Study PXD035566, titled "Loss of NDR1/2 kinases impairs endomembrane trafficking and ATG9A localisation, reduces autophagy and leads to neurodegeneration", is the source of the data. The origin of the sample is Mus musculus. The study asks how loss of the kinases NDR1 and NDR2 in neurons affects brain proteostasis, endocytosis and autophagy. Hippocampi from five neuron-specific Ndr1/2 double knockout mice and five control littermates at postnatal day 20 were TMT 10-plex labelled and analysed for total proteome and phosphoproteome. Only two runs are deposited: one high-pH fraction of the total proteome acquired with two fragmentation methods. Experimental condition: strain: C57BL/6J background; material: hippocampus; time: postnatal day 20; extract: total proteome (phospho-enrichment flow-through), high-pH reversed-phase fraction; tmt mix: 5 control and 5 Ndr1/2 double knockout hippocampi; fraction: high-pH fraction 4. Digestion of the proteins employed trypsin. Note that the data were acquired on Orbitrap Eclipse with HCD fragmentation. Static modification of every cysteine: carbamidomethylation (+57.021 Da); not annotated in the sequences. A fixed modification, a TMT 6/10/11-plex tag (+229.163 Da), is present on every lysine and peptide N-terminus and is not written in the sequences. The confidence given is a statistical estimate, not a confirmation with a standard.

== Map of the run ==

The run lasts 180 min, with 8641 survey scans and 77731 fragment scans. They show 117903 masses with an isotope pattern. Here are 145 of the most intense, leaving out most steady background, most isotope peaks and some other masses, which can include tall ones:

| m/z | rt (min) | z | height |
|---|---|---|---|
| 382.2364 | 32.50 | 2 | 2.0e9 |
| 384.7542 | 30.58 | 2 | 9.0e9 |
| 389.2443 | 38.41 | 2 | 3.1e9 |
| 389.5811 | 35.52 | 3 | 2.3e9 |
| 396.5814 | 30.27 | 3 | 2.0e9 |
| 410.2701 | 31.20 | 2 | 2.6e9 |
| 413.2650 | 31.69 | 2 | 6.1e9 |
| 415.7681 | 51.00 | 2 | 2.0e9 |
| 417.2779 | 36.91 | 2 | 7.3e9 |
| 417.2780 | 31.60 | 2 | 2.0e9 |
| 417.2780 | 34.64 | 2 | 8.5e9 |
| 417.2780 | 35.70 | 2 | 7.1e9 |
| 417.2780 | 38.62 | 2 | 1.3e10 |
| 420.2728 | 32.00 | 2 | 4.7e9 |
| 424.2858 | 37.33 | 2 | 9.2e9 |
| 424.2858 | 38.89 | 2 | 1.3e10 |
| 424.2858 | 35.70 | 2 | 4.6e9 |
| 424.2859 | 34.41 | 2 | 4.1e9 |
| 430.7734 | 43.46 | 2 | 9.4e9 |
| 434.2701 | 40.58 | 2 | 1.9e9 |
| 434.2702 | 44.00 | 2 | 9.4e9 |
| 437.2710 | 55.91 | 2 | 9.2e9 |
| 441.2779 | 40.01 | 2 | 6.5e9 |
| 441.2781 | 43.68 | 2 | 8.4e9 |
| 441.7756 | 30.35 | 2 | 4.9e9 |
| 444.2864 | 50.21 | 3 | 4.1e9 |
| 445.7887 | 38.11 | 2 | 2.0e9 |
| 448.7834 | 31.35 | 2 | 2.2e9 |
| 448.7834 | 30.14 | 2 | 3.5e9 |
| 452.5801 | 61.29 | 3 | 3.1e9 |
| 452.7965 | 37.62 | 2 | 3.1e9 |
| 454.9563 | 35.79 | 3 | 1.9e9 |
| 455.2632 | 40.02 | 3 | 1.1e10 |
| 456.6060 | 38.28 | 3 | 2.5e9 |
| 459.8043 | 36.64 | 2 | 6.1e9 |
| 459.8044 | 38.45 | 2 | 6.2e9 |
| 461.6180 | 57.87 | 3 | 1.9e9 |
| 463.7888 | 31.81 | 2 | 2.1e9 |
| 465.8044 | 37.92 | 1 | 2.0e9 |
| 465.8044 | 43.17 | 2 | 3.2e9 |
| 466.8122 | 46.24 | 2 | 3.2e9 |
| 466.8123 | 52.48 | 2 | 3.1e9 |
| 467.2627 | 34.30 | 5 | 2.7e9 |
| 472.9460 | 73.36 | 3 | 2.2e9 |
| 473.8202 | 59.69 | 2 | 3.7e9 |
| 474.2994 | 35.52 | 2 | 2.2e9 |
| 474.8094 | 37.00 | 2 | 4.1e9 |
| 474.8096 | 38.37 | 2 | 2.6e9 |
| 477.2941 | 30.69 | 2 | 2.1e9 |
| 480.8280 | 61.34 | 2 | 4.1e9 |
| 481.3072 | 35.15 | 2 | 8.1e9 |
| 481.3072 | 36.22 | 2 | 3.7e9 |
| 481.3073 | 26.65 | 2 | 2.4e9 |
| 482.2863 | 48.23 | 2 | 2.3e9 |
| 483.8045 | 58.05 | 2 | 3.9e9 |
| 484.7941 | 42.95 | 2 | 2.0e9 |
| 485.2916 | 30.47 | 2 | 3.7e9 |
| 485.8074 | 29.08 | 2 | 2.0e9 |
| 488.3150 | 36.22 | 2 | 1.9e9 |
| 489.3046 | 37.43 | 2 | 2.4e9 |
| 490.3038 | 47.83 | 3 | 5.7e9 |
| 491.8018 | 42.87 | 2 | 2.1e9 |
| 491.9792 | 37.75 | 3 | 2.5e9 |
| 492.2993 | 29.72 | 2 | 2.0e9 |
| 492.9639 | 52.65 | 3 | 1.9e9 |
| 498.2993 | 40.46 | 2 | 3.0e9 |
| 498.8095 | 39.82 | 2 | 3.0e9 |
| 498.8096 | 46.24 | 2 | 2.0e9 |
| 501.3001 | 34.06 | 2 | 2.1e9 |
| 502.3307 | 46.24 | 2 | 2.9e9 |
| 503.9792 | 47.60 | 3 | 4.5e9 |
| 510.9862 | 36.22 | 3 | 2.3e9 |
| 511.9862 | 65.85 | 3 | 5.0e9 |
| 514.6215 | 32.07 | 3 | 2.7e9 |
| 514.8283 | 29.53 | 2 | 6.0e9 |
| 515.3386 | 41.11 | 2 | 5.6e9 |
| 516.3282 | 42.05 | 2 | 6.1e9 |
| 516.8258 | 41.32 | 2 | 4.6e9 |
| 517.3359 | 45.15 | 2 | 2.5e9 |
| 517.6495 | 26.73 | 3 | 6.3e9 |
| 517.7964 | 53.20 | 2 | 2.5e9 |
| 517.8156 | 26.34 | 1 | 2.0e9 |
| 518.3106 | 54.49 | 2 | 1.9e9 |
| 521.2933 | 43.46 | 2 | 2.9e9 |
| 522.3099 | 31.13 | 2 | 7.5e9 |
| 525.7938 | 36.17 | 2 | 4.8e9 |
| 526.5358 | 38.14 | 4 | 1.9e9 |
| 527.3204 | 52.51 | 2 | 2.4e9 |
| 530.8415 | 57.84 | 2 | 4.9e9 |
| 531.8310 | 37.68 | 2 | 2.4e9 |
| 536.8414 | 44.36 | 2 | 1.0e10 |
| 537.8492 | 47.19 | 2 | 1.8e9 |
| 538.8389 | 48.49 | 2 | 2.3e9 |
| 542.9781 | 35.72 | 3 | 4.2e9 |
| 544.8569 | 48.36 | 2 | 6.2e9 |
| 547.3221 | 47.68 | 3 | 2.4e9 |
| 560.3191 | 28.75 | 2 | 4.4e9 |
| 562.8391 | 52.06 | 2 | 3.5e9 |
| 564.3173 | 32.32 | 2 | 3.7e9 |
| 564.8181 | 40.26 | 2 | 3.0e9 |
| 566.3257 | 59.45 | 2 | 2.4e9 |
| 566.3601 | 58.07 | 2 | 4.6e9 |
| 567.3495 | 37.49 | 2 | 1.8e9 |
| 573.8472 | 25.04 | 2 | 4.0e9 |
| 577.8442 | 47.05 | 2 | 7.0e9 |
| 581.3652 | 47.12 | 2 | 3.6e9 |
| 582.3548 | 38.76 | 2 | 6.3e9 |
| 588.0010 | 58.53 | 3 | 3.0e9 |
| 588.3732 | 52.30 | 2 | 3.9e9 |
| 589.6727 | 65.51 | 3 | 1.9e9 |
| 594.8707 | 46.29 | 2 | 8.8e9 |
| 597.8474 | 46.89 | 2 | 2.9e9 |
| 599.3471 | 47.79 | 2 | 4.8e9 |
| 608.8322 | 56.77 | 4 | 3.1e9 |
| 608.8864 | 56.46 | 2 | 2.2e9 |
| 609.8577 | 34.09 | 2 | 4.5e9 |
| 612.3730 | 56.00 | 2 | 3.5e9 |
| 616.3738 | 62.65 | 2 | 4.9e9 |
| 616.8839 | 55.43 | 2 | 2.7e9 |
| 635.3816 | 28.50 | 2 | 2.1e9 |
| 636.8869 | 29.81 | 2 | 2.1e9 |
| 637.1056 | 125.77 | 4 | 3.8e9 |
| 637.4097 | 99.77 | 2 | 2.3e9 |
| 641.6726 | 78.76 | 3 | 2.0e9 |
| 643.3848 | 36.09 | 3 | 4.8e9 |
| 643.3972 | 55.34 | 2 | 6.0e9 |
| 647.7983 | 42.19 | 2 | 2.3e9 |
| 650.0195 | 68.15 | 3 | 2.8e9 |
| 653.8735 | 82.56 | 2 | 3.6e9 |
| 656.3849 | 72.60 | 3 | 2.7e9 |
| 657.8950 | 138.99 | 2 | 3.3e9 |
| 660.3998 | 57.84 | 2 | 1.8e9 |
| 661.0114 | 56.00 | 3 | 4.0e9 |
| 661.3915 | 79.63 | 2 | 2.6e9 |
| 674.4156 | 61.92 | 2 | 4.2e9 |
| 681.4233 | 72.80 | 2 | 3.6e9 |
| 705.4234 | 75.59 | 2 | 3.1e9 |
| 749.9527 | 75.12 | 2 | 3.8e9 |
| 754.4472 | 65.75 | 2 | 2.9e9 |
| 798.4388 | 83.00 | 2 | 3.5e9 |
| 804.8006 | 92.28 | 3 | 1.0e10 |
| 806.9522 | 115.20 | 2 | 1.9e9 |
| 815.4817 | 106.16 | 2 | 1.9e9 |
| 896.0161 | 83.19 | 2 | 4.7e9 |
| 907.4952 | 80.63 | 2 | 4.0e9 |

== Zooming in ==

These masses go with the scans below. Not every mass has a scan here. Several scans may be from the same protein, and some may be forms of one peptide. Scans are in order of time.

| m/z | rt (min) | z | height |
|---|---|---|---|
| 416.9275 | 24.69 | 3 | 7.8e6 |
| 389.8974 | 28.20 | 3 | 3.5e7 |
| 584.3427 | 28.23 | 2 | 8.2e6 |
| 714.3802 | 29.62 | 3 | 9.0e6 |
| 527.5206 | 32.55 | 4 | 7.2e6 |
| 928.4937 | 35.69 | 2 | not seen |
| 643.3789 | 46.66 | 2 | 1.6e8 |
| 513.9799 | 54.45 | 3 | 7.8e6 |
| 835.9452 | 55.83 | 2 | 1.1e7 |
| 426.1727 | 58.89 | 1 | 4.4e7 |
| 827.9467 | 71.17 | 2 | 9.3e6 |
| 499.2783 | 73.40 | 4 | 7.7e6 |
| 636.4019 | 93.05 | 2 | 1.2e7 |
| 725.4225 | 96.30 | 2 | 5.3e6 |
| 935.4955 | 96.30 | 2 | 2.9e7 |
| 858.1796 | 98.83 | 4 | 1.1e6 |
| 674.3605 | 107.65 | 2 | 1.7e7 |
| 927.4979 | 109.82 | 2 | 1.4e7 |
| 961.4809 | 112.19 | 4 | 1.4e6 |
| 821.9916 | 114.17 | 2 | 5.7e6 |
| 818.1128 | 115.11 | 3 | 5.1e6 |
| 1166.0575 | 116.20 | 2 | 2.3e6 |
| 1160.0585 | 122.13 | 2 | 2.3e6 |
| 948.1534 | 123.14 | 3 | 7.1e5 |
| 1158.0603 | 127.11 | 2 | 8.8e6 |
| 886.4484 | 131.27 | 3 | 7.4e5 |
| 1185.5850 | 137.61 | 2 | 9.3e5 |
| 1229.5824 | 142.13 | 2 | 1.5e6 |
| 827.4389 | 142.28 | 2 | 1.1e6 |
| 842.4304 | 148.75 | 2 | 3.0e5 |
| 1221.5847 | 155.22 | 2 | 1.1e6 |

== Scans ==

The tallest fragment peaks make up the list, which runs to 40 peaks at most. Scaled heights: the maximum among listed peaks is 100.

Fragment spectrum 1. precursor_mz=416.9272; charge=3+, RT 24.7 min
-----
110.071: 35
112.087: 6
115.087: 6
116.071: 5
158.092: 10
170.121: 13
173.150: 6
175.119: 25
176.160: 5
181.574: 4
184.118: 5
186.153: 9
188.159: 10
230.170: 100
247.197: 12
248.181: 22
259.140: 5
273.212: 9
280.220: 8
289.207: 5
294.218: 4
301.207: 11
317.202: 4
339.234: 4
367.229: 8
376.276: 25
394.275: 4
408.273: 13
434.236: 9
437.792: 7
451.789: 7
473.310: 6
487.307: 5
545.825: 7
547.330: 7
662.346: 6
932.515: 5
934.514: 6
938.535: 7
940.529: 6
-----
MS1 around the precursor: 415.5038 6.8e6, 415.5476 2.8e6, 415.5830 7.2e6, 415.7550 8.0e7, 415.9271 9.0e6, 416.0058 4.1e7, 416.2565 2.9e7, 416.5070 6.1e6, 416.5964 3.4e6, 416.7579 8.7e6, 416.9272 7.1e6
Interpretation: KVESATR
How sure: 0.98
Labelled peaks: 175.12 (y1), 434.24 (y4), 662.35 (y6), 294.22 (b1++), 408.27 (b3++), 451.79 (b4++), 487.31 (b5++), 158.09 (y1-NH3), 259.14 (y2-NH3), 112.09 (imm. R-NH3), 230.17 (cleaved tag)

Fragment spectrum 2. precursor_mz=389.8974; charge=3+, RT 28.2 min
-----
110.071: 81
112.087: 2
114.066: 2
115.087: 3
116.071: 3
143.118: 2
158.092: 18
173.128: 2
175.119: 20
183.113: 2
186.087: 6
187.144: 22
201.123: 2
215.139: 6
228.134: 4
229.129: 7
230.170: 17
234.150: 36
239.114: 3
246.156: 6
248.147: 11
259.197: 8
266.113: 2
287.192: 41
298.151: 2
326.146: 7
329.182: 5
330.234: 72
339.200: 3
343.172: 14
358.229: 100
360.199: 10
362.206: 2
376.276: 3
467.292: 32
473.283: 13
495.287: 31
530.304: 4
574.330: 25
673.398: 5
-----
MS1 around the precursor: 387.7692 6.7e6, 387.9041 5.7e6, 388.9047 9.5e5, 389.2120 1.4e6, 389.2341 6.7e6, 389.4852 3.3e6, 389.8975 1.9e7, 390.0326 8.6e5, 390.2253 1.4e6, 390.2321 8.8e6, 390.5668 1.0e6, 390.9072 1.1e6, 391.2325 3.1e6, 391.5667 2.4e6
Interpretation: GAHVTINAR
How sure: 0.99
Labelled peaks: 175.12 (y1), 246.16 (y2), 360.20 (y3), 473.28 (y4), 574.33 (y5), 673.40 (y6), 287.19 (b1), 358.23 (b2), 495.29 (b3), 248.15 (b3++), 158.09 (y1-NH3), 229.13 (y2-NH3), 343.17 (y3-NH3), 339.20 (b5-H2O++), 259.20 (a1), 330.23 (a2), 467.29 (a3), 173.13 (internal VT-CO), 183.11 (internal VT-H2O), 186.09 (internal NA), 187.14 (internal TI-CO), 201.12 (internal VT), 215.14 (internal TI), 228.13 (internal IN), 329.18 (internal TIN), 110.07 (imm. H), 112.09 (imm. R-NH3), 230.17 (cleaved tag)

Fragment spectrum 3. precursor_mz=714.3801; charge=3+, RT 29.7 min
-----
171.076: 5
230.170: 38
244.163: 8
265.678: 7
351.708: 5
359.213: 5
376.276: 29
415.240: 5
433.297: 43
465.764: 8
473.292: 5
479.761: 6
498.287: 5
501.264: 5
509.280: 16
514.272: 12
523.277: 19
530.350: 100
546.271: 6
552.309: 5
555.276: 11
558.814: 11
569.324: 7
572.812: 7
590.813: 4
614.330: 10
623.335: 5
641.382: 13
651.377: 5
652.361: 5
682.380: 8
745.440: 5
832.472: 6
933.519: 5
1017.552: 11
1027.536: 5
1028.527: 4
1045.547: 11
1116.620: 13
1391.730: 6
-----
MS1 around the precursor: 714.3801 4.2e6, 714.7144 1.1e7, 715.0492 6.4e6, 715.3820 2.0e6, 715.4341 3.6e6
Interpretation: ERAM[+15.9949]STTSVTSSQPGK
How sure: 0.99
Labelled peaks: 376.28 (y1), 433.30 (y2), 530.35 (y3), 265.68 (y3++), 745.44 (y5), 832.47 (y6), 933.52 (y7), 359.21 (b1), 555.28 (b8++), 641.38 (y4-NH3), 652.36 (y11-H2O++), 1391.73 (y12-NH3), 498.29 (b2-NH3), 569.32 (b3-NH3), 1045.55 (b8-CH4SO), 546.27 (b8-H2O++), 230.17 (cleaved tag)

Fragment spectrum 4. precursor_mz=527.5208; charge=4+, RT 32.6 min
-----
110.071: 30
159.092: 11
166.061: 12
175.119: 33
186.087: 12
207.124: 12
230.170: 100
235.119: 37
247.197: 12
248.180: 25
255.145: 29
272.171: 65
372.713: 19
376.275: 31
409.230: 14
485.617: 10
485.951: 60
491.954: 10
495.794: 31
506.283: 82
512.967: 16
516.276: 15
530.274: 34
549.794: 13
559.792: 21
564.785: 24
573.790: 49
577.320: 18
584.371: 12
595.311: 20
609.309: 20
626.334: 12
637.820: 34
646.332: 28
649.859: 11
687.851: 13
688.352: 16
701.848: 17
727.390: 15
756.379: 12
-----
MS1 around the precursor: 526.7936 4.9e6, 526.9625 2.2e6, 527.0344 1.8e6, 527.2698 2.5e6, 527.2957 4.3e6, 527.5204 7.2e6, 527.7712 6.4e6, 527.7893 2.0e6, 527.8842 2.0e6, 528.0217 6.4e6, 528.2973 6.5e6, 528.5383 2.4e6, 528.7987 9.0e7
Interpretation: TRQEWESAGQQAPHPR
How sure: 0.99
Labelled peaks: 175.12 (y1), 272.17 (y2), 409.23 (y3), 506.28 (y4), 577.32 (y5), 372.71 (b4++), 530.27 (b6++), 573.79 (b7++), 609.31 (b8++), 637.82 (b9++), 701.85 (b10++), 255.15 (y2-NH3), 688.35 (y6-NH3), 727.39 (b4-NH3), 564.79 (b7-H2O++), 186.09 (internal GQ), 207.12 (internal PH-CO), 235.12 (internal PH), 110.07 (imm. H), 159.09 (imm. W), 230.17 (cleaved tag)

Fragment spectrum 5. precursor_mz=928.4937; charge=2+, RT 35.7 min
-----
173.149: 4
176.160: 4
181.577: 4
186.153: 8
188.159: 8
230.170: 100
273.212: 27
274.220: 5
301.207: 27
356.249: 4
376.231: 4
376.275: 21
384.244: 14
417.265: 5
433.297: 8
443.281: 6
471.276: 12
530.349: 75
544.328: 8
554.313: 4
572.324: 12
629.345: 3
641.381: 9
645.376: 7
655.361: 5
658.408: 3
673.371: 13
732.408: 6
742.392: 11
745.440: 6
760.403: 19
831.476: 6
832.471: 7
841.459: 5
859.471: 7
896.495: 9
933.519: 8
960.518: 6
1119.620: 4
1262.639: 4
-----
Relative to scan 3, this peptide measures about 285.15 Da lighter. Shared peaks include scan 3's y1, y2, y3, y5, y6 and y7.
Interpretation: AM[+15.9949]STTSVTSSQPGK
How sure: 0.99
Labelled peaks: 376.28 (y1), 433.30 (y2), 530.35 (y3), 658.41 (y4), 745.44 (y5), 832.47 (y6), 933.52 (y7), 1119.62 (y9), 301.21 (b1), 641.38 (y4-NH3), 384.24 (b2-CH4SO), 471.28 (b3-CH4SO), 572.32 (b4-CH4SO), 673.37 (b5-CH4SO), 760.40 (b6-CH4SO), 859.47 (b7-CH4SO), 960.52 (b8-CH4SO), 1262.64 (b11-CH4SO), 273.21 (a1), 896.50 (prec-CH4SO++), 230.17 (cleaved tag)

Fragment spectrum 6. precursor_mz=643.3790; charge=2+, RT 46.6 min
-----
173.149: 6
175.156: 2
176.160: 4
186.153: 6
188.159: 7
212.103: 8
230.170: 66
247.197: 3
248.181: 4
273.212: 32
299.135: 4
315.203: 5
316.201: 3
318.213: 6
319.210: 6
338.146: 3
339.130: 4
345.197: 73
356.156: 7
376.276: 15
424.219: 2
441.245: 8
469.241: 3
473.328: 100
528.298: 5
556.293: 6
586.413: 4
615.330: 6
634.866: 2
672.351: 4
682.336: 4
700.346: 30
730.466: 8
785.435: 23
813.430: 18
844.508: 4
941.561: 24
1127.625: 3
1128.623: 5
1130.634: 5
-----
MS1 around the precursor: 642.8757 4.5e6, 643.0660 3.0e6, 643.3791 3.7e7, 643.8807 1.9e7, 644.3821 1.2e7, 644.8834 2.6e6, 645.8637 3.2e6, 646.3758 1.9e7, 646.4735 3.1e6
Interpretation: DPNSGLPK
How sure: 0.99
Labelled peaks: 376.28 (y1), 473.33 (y2), 586.41 (y3), 730.47 (y5), 844.51 (y6), 941.56 (y7), 345.20 (b1), 556.29 (b3), 700.35 (b5), 813.43 (b6), 682.34 (b5-H2O), 528.30 (a3), 672.35 (a5), 785.44 (a6), 634.87 (prec-NH3++), 212.10 (internal PN), 299.14 (internal PNS), 356.16 (internal PNSG), 469.24 (internal PNSGL), 230.17 (cleaved tag)

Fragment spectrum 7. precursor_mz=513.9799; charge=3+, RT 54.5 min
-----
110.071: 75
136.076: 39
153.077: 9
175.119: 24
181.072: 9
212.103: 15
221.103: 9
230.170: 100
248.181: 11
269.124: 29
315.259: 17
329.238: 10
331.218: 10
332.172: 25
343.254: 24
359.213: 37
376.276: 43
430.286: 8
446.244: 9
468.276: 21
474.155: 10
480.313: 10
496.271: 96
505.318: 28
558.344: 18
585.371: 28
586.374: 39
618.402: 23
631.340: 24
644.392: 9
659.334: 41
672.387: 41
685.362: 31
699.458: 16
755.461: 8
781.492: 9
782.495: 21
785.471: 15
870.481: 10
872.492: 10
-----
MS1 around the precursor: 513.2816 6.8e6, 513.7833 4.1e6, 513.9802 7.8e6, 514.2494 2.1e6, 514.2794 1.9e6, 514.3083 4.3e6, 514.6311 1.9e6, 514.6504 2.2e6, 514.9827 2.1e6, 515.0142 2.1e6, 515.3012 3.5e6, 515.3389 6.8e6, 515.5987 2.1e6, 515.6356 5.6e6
Interpretation: VTQNIHIEK
How sure: 0.99
Labelled peaks: 376.28 (y1), 505.32 (y2), 618.40 (y3), 755.46 (y4), 329.24 (b1), 430.29 (b2), 558.34 (b3), 672.39 (b4), 785.47 (b5), 644.39 (a4), 110.07 (imm. H), 230.17 (cleaved tag)

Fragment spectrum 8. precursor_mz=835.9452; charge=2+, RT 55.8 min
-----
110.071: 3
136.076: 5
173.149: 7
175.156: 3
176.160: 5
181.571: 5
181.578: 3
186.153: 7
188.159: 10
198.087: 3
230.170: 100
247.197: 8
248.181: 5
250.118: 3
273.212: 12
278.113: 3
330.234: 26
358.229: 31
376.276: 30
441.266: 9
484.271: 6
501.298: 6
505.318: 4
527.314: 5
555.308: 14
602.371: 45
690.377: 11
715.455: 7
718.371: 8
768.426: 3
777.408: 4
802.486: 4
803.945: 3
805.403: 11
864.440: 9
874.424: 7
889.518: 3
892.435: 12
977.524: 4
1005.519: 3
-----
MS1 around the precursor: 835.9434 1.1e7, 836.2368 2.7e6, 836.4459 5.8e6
Interpretation: QM[+15.9949]NYSSLPEK
How sure: 0.99
Labelled peaks: 376.28 (y1), 505.32 (y2), 602.37 (y3), 715.46 (y4), 802.49 (y5), 889.52 (y6), 358.23 (b1), 441.27 (b2-CH4SO), 555.31 (b3-CH4SO), 718.37 (b4-CH4SO), 805.40 (b5-CH4SO), 892.44 (b6-CH4SO), 1005.52 (b7-CH4SO), 330.23 (a1), 803.95 (prec-CH4SO++), 136.08 (imm. Y), 230.17 (cleaved tag)

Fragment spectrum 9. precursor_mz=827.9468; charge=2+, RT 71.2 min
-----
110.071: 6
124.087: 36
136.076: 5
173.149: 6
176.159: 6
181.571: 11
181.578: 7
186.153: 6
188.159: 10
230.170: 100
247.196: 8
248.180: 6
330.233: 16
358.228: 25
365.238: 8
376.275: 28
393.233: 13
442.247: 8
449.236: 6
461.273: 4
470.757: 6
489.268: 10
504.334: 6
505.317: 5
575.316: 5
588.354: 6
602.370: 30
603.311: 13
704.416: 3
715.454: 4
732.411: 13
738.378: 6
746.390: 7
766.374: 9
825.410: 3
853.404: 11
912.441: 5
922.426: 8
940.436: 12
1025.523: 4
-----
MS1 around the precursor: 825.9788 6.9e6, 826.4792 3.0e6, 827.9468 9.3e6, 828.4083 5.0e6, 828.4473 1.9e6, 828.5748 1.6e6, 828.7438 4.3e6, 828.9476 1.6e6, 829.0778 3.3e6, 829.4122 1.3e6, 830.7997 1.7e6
Relative to scan 8, the neutral mass is about 16.00 Da lighter. Recurring here: that scan's b1, y1, y2, y3 and y4.
Interpretation: QMNYSSLPEK
How sure: 0.99
Labelled peaks: 376.28 (y1), 505.32 (y2), 602.37 (y3), 715.45 (y4), 358.23 (b1), 489.27 (b2), 603.31 (b3), 766.37 (b4), 853.40 (b5), 940.44 (b6), 393.23 (y5-NH3++), 922.43 (b6-H2O), 330.23 (a1), 461.27 (a2), 575.32 (a3), 738.38 (a4), 825.41 (a5), 912.44 (a6), 136.08 (imm. Y), 230.17 (cleaved tag)

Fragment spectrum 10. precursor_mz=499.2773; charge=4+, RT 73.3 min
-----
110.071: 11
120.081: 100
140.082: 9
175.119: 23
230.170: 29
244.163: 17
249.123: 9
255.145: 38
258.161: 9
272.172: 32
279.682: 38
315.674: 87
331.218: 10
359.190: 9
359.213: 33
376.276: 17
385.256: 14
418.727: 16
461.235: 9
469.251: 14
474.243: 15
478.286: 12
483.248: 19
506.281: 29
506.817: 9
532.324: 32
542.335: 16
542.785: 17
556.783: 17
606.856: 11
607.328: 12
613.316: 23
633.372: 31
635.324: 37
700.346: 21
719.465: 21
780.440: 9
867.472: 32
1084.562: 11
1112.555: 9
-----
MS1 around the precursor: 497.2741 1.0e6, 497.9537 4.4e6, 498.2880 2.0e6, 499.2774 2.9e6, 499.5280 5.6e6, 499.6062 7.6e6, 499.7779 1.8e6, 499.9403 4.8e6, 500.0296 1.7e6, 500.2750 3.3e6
Interpretation: EFEFEAHRPFVK
How sure: 0.99
Labelled peaks: 376.28 (y1), 719.47 (y4), 506.82 (y6++), 542.34 (y7++), 606.86 (y8++), 359.21 (b1), 506.28 (b2), 635.32 (b3), 331.22 (a1), 478.29 (a2), 607.33 (a3), 110.07 (imm. H), 120.08 (imm. F), 230.17 (cleaved tag)

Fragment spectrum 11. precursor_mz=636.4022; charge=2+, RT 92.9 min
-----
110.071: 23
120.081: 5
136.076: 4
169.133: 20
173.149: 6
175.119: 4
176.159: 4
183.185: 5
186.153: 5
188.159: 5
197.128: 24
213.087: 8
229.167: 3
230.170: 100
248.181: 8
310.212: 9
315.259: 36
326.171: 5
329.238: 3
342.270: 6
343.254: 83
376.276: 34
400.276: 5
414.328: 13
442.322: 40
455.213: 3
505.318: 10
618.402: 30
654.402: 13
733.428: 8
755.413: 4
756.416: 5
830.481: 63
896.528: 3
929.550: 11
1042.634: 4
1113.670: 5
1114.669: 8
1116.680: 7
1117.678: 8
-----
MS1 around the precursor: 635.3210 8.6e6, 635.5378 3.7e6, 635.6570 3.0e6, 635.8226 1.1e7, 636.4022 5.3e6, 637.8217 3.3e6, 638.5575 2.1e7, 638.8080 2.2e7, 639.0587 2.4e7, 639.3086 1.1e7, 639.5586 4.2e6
Interpretation: LVPDLEK
How sure: 0.95
Labelled peaks: 376.28 (y1), 505.32 (y2), 618.40 (y3), 733.43 (y4), 830.48 (y5), 929.55 (y6), 343.25 (b1), 442.32 (b2), 654.40 (b4), 896.53 (b6), 315.26 (a1), 414.33 (a2), 169.13 (internal VP-CO), 197.13 (internal VP), 213.09 (internal PD), 326.17 (internal PDL), 455.21 (internal PDLE), 230.17 (cleaved tag)

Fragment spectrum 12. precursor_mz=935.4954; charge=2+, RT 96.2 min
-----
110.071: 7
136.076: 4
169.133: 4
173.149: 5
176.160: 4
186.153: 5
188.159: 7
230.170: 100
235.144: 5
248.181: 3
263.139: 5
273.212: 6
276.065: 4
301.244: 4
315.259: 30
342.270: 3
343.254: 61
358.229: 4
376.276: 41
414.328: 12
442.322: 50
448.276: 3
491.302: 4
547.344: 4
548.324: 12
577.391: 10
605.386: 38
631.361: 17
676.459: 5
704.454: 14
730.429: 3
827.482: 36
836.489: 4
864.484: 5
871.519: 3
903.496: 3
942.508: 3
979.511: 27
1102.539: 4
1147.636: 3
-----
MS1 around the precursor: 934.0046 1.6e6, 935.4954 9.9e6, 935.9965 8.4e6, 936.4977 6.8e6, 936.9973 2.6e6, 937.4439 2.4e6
Interpretation: LVYVCDPVM[+15.9949]GDK
How sure: 0.99
Labelled peaks: 376.28 (y1), 491.30 (y2), 548.32 (y3), 343.25 (b1), 442.32 (b2), 605.39 (b3), 704.45 (b4), 864.48 (b5), 979.51 (b6), 631.36 (y4-CH4SO), 730.43 (y5-CH4SO), 827.48 (y6-CH4SO), 942.51 (y7-CH4SO), 1102.54 (y8-CH4SO), 315.26 (a1), 414.33 (a2), 577.39 (a3), 676.46 (a4), 836.49 (a5), 903.50 (prec-CH4SO++), 235.14 (internal VY-CO), 263.14 (internal VY), 276.07 (internal CD), 136.08 (imm. Y), 230.17 (cleaved tag)

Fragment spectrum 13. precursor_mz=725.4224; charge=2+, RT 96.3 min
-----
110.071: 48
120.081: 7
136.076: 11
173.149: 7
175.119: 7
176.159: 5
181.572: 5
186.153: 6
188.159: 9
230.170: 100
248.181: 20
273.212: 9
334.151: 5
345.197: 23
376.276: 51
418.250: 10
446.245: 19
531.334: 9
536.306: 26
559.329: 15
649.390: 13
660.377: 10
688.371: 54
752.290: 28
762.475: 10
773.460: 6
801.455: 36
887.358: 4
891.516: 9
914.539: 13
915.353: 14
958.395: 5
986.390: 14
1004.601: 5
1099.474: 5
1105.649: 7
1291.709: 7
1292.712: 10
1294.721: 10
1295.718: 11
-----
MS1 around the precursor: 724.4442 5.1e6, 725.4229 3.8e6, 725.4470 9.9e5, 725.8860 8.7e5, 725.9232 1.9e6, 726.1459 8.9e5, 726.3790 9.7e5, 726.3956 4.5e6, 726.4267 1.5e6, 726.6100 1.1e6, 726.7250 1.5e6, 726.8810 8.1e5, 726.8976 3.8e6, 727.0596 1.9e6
Interpretation: DTLELICK
How sure: 0.99
Labelled peaks: 376.28 (y1), 536.31 (y2), 649.39 (y3), 762.48 (y4), 891.52 (y5), 1004.60 (y6), 1105.65 (y7), 345.20 (b1), 446.25 (b2), 559.33 (b3), 688.37 (b4), 801.46 (b5), 914.54 (b6), 418.25 (a2), 531.33 (a3), 660.38 (a4), 773.46 (a5), 230.17 (cleaved tag)

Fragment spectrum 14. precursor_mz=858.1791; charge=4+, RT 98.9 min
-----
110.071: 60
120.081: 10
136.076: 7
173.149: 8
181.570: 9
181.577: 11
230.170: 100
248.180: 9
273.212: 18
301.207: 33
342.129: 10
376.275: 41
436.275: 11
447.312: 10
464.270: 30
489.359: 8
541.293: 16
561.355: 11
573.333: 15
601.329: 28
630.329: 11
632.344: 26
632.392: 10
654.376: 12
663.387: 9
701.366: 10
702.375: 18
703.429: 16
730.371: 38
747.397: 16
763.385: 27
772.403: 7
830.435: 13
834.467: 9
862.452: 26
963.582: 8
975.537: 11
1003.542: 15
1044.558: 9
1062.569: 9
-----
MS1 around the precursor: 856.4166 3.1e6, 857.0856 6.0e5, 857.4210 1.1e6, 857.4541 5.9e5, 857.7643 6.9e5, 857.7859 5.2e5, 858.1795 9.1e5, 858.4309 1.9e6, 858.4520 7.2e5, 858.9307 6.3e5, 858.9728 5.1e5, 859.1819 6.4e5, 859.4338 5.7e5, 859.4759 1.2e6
Interpretation: ATTEMVLSHCPEDVELCHQFIAAGQK
How sure: 0.90
Labelled peaks: 376.28 (y1), 561.36 (y3), 632.39 (y4), 703.43 (y5), 963.58 (y7), 301.21 (b1), 632.34 (b4), 763.39 (b5), 862.45 (b6), 975.54 (b7), 1062.57 (b8), 1044.56 (b8-H2O), 273.21 (a1), 342.13 (internal PED), 110.07 (imm. H), 120.08 (imm. F), 230.17 (cleaved tag)
Looks chimeric with: AAEEAASTLASSIHPEQCIK (3+, m/z 857.79): 489.36 (y2), 630.33 (b4), 701.37 (b5), 772.40 (b6), 1003.54 (y6)

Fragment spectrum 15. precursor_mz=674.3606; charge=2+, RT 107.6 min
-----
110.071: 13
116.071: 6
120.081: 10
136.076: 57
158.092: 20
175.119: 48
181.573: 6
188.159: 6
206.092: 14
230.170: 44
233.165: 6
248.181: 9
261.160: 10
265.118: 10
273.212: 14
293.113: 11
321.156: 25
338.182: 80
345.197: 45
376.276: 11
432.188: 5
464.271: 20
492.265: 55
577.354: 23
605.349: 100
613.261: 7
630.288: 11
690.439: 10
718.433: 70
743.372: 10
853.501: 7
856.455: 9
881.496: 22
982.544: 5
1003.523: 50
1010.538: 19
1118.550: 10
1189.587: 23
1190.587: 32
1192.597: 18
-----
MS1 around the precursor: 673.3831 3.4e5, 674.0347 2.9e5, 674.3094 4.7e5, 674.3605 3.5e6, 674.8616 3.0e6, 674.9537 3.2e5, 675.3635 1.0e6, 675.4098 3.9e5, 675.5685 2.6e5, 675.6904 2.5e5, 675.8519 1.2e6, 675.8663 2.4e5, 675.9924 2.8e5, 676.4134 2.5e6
Interpretation: DFLIYEYR
How sure: 0.99
Labelled peaks: 175.12 (y1), 338.18 (y2), 630.29 (y4), 743.37 (y5), 856.46 (y6), 1003.52 (y7), 345.20 (b1), 492.27 (b2), 605.35 (b3), 718.43 (b4), 881.50 (b5), 1010.54 (b6), 158.09 (y1-NH3), 321.16 (y2-NH3), 613.26 (y4-NH3), 464.27 (a2), 577.35 (a3), 690.44 (a4), 853.50 (a5), 982.54 (a6), 233.17 (internal FL-CO), 261.16 (internal FL), 265.12 (internal YE-CO), 293.11 (internal YE), 120.08 (imm. F), 136.08 (imm. Y), 230.17 (cleaved tag)

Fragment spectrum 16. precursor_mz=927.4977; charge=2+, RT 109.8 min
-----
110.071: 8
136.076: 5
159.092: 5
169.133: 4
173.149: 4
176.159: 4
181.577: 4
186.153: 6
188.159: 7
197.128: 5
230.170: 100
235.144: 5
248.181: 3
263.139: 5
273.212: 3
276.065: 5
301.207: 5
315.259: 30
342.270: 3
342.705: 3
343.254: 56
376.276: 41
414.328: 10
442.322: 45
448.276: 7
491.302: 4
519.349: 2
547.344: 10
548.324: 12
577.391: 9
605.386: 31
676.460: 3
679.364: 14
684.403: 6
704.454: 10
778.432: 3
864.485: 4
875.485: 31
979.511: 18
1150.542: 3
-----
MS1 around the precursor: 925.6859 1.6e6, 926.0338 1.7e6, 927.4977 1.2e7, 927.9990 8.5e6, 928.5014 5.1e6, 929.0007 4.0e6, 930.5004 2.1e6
Against scan 12, this peptide measures about 16.00 Da lighter. Recurring here: that scan's b2, b3, b4, b5, b6, y1, y2 and y3.
Interpretation: LVYVCDPVMGDK
How sure: 0.99
Labelled peaks: 376.28 (y1), 491.30 (y2), 548.32 (y3), 679.36 (y4), 778.43 (y5), 875.49 (y6), 1150.54 (y8), 343.25 (b1), 442.32 (b2), 605.39 (b3), 704.45 (b4), 864.49 (b5), 979.51 (b6), 315.26 (a1), 414.33 (a2), 577.39 (a3), 676.46 (a4), 169.13 (internal PV-CO), 197.13 (internal PV), 235.14 (internal VY-CO), 263.14 (internal VY), 276.07 (internal CD), 136.08 (imm. Y), 230.17 (cleaved tag)

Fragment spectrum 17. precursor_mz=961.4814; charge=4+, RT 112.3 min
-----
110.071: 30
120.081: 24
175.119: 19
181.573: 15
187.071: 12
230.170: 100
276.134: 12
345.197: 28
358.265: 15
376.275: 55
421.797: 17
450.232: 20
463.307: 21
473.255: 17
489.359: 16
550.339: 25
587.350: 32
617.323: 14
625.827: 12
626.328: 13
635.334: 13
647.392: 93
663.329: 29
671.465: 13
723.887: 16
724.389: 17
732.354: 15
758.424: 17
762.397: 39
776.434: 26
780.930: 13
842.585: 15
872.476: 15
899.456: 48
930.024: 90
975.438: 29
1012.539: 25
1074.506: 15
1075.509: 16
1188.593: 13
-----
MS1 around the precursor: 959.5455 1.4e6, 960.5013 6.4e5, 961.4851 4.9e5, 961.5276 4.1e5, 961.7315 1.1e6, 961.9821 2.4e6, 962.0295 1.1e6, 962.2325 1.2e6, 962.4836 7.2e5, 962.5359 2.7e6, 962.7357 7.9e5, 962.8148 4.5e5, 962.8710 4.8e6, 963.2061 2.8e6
Interpretation: DNGFVHIHTPVLTSNDCEGAGELFQVEPSSK
How sure: 0.90
Labelled peaks: 376.28 (y1), 463.31 (y2), 550.34 (y3), 647.39 (y4), 776.43 (y5), 345.20 (b1), 663.33 (b4), 762.40 (b5), 899.46 (b6), 450.23 (b6++), 1012.54 (b7), 625.83 (b9++), 723.89 (b11++), 358.27 (y1-H2O), 758.42 (y5-H2O), 635.33 (a4), 187.07 (internal EG), 276.13 (internal FQ), 110.07 (imm. H), 120.08 (imm. F), 230.17 (cleaved tag), 626.33 (b9++ iso1), 724.39 (b11++ iso1)

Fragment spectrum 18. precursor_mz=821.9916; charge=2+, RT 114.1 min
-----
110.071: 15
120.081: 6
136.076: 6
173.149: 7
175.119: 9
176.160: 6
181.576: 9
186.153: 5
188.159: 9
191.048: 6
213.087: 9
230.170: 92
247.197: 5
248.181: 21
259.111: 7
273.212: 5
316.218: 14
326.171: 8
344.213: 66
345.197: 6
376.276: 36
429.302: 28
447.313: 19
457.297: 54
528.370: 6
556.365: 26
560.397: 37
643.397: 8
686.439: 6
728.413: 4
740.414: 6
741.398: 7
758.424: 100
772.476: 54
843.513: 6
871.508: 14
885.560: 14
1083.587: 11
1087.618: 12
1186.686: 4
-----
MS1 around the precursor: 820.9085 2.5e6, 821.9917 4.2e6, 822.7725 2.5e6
Interpretation: NLVSDIPDLAK
How sure: 0.99
Labelled peaks: 376.28 (y1), 447.31 (y2), 560.40 (y3), 772.48 (y5), 885.56 (y6), 1087.62 (y8), 1186.69 (y9), 344.21 (b1), 457.30 (b2), 556.37 (b3), 643.40 (b4), 758.42 (b5), 871.51 (b6), 1083.59 (b8), 740.41 (b5-H2O), 741.40 (b5-NH3), 316.22 (a1), 429.30 (a2), 528.37 (a3), 843.51 (a6), 213.09 (internal PD), 326.17 (internal DIP), 230.17 (cleaved tag)

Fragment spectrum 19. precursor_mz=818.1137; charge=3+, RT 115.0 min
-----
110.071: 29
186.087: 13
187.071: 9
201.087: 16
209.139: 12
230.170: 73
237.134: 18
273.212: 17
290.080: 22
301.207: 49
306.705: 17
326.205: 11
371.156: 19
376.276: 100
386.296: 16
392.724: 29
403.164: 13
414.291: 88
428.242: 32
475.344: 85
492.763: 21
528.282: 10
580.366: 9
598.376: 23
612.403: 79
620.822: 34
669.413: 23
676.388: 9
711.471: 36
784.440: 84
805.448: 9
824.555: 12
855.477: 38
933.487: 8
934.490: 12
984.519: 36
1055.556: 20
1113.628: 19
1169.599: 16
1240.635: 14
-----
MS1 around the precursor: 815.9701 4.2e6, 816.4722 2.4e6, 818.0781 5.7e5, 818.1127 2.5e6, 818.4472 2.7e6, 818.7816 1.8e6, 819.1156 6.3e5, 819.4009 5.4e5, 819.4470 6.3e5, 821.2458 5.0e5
Interpretation: ALPSADAEANAVCEIVHVK
How sure: 0.99
Labelled peaks: 376.28 (y1), 475.34 (y2), 612.40 (y3), 306.71 (y3++), 711.47 (y4), 824.56 (y5), 1113.63 (y7), 301.21 (b1), 414.29 (b2), 598.38 (b4), 669.41 (b5), 784.44 (b6), 855.48 (b7), 984.52 (b8), 1055.56 (b9), 1169.60 (b10), 1240.64 (b11), 580.37 (b4-H2O), 273.21 (a1), 386.30 (a2), 186.09 (internal AN), 187.07 (internal AD), 201.09 (internal AE), 209.14 (internal VH-CO), 237.13 (internal VH), 290.08 (internal CE), 371.16 (internal PSAD), 403.16 (internal CEI), 110.07 (imm. H), 230.17 (cleaved tag)

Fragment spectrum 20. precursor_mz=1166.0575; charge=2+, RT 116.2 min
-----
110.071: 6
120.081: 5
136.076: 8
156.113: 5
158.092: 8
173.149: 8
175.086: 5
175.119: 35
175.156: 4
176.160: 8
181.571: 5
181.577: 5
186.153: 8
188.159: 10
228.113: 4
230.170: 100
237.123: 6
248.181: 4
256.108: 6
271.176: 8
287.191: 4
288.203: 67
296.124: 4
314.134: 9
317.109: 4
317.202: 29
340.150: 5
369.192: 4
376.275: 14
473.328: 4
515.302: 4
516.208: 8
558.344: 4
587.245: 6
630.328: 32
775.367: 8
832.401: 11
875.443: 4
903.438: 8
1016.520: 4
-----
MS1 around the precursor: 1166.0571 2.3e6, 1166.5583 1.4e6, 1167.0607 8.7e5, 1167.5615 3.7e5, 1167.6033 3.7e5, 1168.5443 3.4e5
Interpretation: SPTDW[+15.9949]ALFTYEGNSNDIR
How sure: 0.90
Labelled peaks: 175.12 (y1), 288.20 (y2), 775.37 (y7), 317.20 (b1), 515.30 (b3), 630.33 (b4), 832.40 (b5), 903.44 (b6), 1016.52 (b7), 158.09 (y1-NH3), 271.18 (y2-NH3), 875.44 (a6), 296.12 (internal PTD-H2O), 314.13 (internal PTD), 317.11 (internal SND), 516.21 (internal PTDW[+15.9949]), 587.25 (internal PTDW[+15.9949]A), 120.08 (imm. F), 136.08 (imm. Y), 230.17 (cleaved tag)

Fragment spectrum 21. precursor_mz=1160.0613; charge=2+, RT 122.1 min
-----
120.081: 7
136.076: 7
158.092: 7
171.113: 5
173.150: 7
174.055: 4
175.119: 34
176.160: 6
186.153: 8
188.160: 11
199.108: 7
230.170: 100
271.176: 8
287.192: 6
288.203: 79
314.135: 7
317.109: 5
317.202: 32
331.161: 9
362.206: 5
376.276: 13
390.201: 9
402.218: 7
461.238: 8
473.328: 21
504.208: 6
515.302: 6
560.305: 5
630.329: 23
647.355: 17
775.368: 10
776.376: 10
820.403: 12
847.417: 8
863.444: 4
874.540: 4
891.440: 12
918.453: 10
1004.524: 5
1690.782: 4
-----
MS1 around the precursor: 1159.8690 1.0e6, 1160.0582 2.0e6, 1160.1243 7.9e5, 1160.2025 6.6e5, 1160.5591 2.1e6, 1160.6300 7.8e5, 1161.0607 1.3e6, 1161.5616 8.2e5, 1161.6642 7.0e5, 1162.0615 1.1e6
Compared with scan 20, this peptide measures about 11.99 Da lighter. The peaks in common include that scan's b1, b3, b4, y1, y2 and y7. Shifted by that mass: that scan's b5 to 820.40, b6 to 891.44, b7 to 1004.52.
Interpretation: SPTDW[+3.9949]ALFTYEGNSNDIR
How sure: 0.90
Labelled peaks: 175.12 (y1), 288.20 (y2), 775.37 (y7), 317.20 (b1), 515.30 (b3), 630.33 (b4), 820.40 (b5), 891.44 (b6), 1004.52 (b7), 158.09 (y1-NH3), 271.18 (y2-NH3), 863.44 (a6), 171.11 (internal PT-CO), 199.11 (internal PT), 314.14 (internal PTD), 317.11 (internal SND), 362.21 (internal LFT), 504.21 (internal PTDW[+3.9949]), 120.08 (imm. F), 136.08 (imm. Y), 230.17 (cleaved tag)

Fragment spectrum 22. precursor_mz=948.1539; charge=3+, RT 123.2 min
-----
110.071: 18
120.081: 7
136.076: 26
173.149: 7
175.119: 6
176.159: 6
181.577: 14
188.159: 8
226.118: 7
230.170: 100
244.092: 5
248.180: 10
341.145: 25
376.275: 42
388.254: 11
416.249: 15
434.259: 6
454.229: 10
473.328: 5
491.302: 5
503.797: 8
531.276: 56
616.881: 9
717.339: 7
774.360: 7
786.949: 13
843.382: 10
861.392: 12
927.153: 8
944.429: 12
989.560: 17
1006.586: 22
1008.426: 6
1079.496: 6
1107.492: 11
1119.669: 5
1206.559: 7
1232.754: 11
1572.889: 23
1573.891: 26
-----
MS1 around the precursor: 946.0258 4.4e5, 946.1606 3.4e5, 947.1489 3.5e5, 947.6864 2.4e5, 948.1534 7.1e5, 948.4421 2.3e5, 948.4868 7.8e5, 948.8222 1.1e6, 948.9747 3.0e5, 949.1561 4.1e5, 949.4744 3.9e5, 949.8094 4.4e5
Interpretation: WN[+0.9840]GEGSM[+15.9949]YVPQDLLPVYRDK
How sure: 0.99
Labelled peaks: 376.28 (y1), 491.30 (y2), 1006.59 (y6), 503.80 (y6++), 1119.67 (y7), 1232.75 (y8), 616.88 (y8++), 1572.89 (y11), 786.95 (y11++), 416.25 (b1), 531.28 (b2), 717.34 (b4), 774.36 (b5), 861.39 (b6), 1008.43 (b7), 989.56 (y6-NH3), 843.38 (b6-H2O), 944.43 (b7-CH4SO), 1107.49 (b8-CH4SO), 1206.56 (b9-CH4SO), 388.25 (a1), 226.12 (internal PQ), 244.09 (internal QD), 341.15 (internal PQD), 454.23 (internal PQDL), 136.08 (imm. Y), 230.17 (cleaved tag), 1573.89 (y11 iso1)

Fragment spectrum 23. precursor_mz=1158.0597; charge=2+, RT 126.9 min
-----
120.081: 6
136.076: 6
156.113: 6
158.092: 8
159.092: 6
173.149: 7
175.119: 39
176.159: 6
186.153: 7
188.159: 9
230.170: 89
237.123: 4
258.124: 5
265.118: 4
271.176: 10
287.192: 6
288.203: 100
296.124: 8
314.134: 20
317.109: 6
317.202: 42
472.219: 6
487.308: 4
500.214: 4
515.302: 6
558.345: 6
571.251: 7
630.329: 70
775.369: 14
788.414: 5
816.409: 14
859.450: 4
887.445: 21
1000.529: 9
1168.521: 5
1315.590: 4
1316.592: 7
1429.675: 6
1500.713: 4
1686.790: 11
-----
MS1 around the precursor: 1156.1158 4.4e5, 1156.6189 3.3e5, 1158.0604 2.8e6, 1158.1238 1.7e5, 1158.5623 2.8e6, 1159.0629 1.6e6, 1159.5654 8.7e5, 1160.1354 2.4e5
Compared with scan 21, the neutral mass is about 4.00 Da lighter. The peaks in common include that scan's b1, b3, b4, y1, y2 and y7. Moved by the same mass: scan 21's b5 to 816.41, b6 to 887.45, b7 to 1000.53.
Interpretation: SPTDWALFTYEGNSNDIR
How sure: 0.99
Labelled peaks: 175.12 (y1), 288.20 (y2), 775.37 (y7), 1168.52 (y10), 1315.59 (y11), 317.20 (b1), 515.30 (b3), 630.33 (b4), 816.41 (b5), 887.45 (b6), 1000.53 (b7), 158.09 (y1-NH3), 271.18 (y2-NH3), 487.31 (a3), 788.41 (a5), 859.45 (a6), 237.12 (internal TY-CO), 258.12 (internal WA), 265.12 (internal TY), 296.12 (internal PTD-H2O), 314.13 (internal PTD), 317.11 (internal SND), 500.21 (internal PTDW), 571.25 (internal PTDWA), 120.08 (imm. F), 136.08 (imm. Y), 159.09 (imm. W), 230.17 (cleaved tag), 1316.59 (y11 iso1)

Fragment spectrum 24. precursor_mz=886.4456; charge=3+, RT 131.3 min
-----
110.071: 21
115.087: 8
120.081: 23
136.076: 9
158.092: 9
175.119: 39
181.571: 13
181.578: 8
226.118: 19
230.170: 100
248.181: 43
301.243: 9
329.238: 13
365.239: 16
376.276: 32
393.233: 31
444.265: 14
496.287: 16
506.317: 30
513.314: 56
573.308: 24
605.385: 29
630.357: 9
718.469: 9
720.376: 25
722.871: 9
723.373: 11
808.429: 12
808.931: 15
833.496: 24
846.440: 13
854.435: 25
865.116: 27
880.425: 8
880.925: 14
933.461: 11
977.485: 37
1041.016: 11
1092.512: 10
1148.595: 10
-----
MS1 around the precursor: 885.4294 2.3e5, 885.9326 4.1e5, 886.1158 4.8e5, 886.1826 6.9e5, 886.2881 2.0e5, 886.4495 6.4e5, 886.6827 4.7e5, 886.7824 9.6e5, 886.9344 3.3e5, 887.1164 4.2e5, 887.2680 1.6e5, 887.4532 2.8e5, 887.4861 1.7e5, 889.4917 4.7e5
Interpretation: unidentified

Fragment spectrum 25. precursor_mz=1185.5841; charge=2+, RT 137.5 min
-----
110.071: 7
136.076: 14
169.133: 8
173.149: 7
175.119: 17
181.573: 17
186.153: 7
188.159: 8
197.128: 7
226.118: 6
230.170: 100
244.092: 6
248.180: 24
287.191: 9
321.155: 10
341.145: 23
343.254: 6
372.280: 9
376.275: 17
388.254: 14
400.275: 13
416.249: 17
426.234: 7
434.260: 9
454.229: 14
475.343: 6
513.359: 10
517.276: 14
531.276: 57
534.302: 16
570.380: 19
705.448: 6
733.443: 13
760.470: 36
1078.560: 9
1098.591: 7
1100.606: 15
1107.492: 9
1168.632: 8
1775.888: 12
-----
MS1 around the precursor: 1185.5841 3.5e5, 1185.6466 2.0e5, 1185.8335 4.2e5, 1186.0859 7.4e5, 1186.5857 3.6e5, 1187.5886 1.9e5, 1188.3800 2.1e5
Compared with scan 22, this peptide measures about 472.29 Da lighter. Recurring here: scan 22's b1 and b2. Moved by the same mass: scan 22's y6 to 534.30 (y4 here), y8 to 760.47 (y6 here), y11 to 1100.61 (y9 here).
Interpretation: WN[+0.9840]GEGSM[+15.9949]YVPQDLLPVYR
How sure: 0.90
Labelled peaks: 175.12 (y1), 534.30 (y4), 760.47 (y6), 1100.61 (y9), 416.25 (b1), 531.28 (b2), 321.16 (y2-NH3), 517.28 (y4-NH3), 1775.89 (y16-CH4SO), 1107.49 (b8-CH4SO), 388.25 (a1), 244.09 (internal GEG), 341.15 (internal PQD), 454.23 (internal PQDL), 136.08 (imm. Y), 230.17 (cleaved tag)

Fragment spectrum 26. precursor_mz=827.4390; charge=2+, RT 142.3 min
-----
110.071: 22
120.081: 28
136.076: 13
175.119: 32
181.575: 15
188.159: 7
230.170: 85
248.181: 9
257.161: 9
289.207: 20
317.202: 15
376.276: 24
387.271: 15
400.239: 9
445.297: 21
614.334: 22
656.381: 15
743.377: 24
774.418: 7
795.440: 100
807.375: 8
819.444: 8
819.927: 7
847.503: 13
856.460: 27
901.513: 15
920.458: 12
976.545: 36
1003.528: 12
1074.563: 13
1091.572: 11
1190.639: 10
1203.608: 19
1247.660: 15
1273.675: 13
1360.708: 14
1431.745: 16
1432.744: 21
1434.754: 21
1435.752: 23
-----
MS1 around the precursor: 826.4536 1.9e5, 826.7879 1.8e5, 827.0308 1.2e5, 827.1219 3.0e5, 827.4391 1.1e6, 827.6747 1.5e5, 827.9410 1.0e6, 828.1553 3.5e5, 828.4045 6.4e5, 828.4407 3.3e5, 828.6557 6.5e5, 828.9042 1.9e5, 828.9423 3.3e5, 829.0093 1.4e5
Interpretation: SM[+15.9949]VDELFAEIVR
How sure: 0.99
Labelled peaks: 175.12 (y1), 387.27 (y3), 847.50 (y7), 976.55 (y8), 1091.57 (y9), 1190.64 (y10), 317.20 (b1), 807.38 (b5), 920.46 (b6), 257.16 (y2-NH3), 1273.68 (y11-CH4SO), 400.24 (b2-CH4SO), 614.33 (b4-CH4SO), 743.38 (b5-CH4SO), 856.46 (b6-CH4SO), 1003.53 (b7-CH4SO), 1074.56 (b8-CH4SO), 1203.61 (b9-CH4SO), 289.21 (a1), 795.44 (prec-CH4SO++), 120.08 (imm. F), 230.17 (cleaved tag)

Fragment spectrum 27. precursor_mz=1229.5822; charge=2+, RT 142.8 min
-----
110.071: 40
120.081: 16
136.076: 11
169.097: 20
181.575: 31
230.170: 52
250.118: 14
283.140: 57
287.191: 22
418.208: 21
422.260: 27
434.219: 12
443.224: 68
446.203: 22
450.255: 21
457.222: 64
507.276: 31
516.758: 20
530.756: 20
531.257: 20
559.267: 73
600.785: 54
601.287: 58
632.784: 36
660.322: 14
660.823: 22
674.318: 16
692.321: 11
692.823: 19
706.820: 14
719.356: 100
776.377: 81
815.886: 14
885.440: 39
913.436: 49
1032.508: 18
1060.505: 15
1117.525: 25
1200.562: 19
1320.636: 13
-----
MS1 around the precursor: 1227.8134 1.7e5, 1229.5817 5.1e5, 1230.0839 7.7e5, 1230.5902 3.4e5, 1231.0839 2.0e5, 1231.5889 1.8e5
Interpretation: GYGPDGHFGM[+15.9949]FPANYVELIE
How sure: 0.90
Labelled peaks: 287.19 (b1), 450.26 (b2), 507.28 (b3), 719.36 (b5), 776.38 (b6), 913.44 (b7), 1060.51 (b8), 1117.53 (b9), 632.78 (b10++), 1200.56 (b10-CH4SO), 422.26 (a2), 885.44 (a7), 1032.51 (a8), 283.14 (internal PAN), 446.20 (internal PANY), 674.32 (internal PANYVE), 110.07 (imm. H), 120.08 (imm. F), 136.08 (imm. Y), 230.17 (cleaved tag)

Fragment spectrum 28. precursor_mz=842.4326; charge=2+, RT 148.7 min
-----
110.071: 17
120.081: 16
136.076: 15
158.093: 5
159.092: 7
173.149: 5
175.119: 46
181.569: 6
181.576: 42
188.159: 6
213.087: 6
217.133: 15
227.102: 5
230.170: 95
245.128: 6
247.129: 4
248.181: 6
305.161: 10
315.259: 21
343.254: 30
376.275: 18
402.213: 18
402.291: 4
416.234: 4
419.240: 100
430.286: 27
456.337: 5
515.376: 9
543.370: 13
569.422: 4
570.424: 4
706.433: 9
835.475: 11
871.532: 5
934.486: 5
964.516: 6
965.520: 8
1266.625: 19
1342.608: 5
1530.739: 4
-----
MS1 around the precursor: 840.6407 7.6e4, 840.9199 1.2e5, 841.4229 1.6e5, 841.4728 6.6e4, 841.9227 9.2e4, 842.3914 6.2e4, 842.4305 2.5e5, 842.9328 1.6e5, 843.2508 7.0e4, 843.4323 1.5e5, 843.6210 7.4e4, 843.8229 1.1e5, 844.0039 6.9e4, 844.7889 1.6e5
Interpretation: LSIYEEWDPFR
How sure: 0.99
Labelled peaks: 175.12 (y1), 419.24 (y3), 343.25 (b1), 430.29 (b2), 543.37 (b3), 706.43 (b4), 835.48 (b5), 964.52 (b6), 158.09 (y1-NH3), 305.16 (y2-NH3), 402.21 (y3-NH3), 315.26 (a1), 402.29 (a2), 515.38 (a3), 213.09 (internal DP), 217.13 (internal PF-CO), 245.13 (internal PF), 120.08 (imm. F), 136.08 (imm. Y), 159.09 (imm. W), 230.17 (cleaved tag)

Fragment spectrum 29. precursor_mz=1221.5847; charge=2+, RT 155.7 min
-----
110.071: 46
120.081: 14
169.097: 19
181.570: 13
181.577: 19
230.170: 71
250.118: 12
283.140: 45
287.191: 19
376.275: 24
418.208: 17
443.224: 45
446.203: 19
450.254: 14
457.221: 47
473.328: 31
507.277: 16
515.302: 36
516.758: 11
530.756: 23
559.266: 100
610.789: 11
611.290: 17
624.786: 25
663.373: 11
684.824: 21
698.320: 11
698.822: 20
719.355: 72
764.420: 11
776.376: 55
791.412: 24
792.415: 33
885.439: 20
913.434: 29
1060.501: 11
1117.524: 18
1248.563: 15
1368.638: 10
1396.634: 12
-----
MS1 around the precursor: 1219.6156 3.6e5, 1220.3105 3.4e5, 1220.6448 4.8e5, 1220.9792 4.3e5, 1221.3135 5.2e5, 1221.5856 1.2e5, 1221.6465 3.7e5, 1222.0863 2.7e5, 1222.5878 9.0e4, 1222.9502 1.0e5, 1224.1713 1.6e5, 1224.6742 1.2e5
Against scan 27, the neutral mass is about 15.99 Da lighter. Recurring here: scan 27's b1, b2, b3, b5, b6, b7, b8 and b9. Moved by the same mass, divided by the ion's charge: scan 27's b10++ to 624.79.
Interpretation: GYGPDGHFGMFPANYVELIE
How sure: 0.99
Labelled peaks: 287.19 (b1), 450.25 (b2), 507.28 (b3), 719.36 (b5), 776.38 (b6), 913.43 (b7), 1060.50 (b8), 1117.52 (b9), 1248.56 (b10), 624.79 (b10++), 698.32 (b11++), 885.44 (a7), 283.14 (internal PAN), 446.20 (internal PANY), 110.07 (imm. H), 120.08 (imm. F), 230.17 (cleaved tag)

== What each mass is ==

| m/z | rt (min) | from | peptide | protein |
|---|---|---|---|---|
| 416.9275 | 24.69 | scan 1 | KVESATR | Tiam1 |
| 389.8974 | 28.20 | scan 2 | GAHVTINAR | Dbnl |
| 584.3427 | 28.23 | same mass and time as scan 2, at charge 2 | GAHVTINAR | Dbnl |
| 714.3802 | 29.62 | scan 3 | ERAM[+15.9949]STTSVTSSQPGK | Dbnl |
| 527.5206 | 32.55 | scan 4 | TRQEWESAGQQAPHPR | Dbnl |
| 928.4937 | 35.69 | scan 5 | AM[+15.9949]STTSVTSSQPGK | Dbnl |
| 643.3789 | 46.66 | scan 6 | DPNSGLPK | Dbnl |
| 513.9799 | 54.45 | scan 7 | VTQNIHIEK | Tiam1 |
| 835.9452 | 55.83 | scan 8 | QM[+15.9949]NYSSLPEK | Rap2c |
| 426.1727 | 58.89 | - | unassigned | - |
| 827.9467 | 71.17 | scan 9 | QMNYSSLPEK | Rap2c |
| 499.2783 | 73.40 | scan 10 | EFEFEAHRPFVK | Scn3b |
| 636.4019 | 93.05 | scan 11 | LVPDLEK | Tiam1 (or a close relative) |
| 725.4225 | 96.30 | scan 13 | DTLELICK | Tiam1 |
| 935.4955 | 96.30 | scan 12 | LVYVCDPVM[+15.9949]GDK | Pdxk |
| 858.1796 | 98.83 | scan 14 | ATTEMVLSHCPEDVELCHQFIAAGQK | Nars2 |
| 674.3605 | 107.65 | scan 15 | DFLIYEYR | Scn3b |
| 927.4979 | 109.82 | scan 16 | LVYVCDPVMGDK | Pdxk |
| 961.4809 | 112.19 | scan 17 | DNGFVHIHTPVLTSNDCEGAGELFQVEPSSK | Nars2 |
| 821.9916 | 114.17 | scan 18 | NLVSDIPDLAK | Tiam1 |
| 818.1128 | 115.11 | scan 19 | ALPSADAEANAVCEIVHVK | Tiam1 |
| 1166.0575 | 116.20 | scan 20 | SPTDW[+15.9949]ALFTYEGNSNDIR | Dbnl |
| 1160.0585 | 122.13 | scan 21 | SPTDW[+3.9949]ALFTYEGNSNDIR | Dbnl |
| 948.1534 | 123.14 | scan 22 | WN[+0.9840]GEGSM[+15.9949]YVPQDLLPVYRDK | Pdxk |
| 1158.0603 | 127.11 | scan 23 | SPTDWALFTYEGNSNDIR | Dbnl |
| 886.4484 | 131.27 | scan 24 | unassigned | - |
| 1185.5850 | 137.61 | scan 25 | WN[+0.9840]GEGSM[+15.9949]YVPQDLLPVYR | Pdxk |
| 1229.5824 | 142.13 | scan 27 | GYGPDGHFGM[+15.9949]FPANYVELIE | Dbnl |
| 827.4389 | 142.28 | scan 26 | SM[+15.9949]VDELFAEIVR | Rap2c |
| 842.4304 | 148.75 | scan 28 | LSIYEEWDPFR | Tiam1 |
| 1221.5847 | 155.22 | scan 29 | GYGPDGHFGMFPANYVELIE | Dbnl |

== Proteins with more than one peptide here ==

- Scans 1, 7, 11, 13, 18, 19 and 28: 7 peptides of Rho guanine nucleotide exchange factor TIAM1 (Tiam1, Q60610). These scans cover residues 259-269, 453-459, 789-796, 842-850, 1108-1114, 1320-1330 and 1344-1362 of its 1591 residues. 1 of the peptides could also come from a close relative.
- Scans 2, 3, 4, 5, 6, 20, 21, 23, 27 and 29: 7 peptides of Drebrin-like protein (Dbnl, Q62418). These scans cover residues 24-41, 71-78, 110-118, 251-266, 273-288 and 417-436 of its 436 residues.
- Scans 8, 9 and 26: 2 peptides of Ras-related protein Rap-2c (Rap2c, Q8BU31). These scans cover residues 151-172 of its 183 residues.
- Scans 10 and 15: 2 peptides of Sodium channel regulatory subunit beta-3 (Scn3b, Q8BHK2). These scans cover residues 71-78 and 125-136 of its 215 residues.
- Scans 12, 16, 22 and 25: 3 peptides of Pyridoxal kinase (Pdxk, Q8K183). These scans cover residues 108-139 of its 312 residues.
- Scans 14 and 17: 2 peptides of Asparaginyl-tRNA synthetase (Nars2, Q8BGV0). These scans cover residues 172-202 and 282-307 of its 477 residues.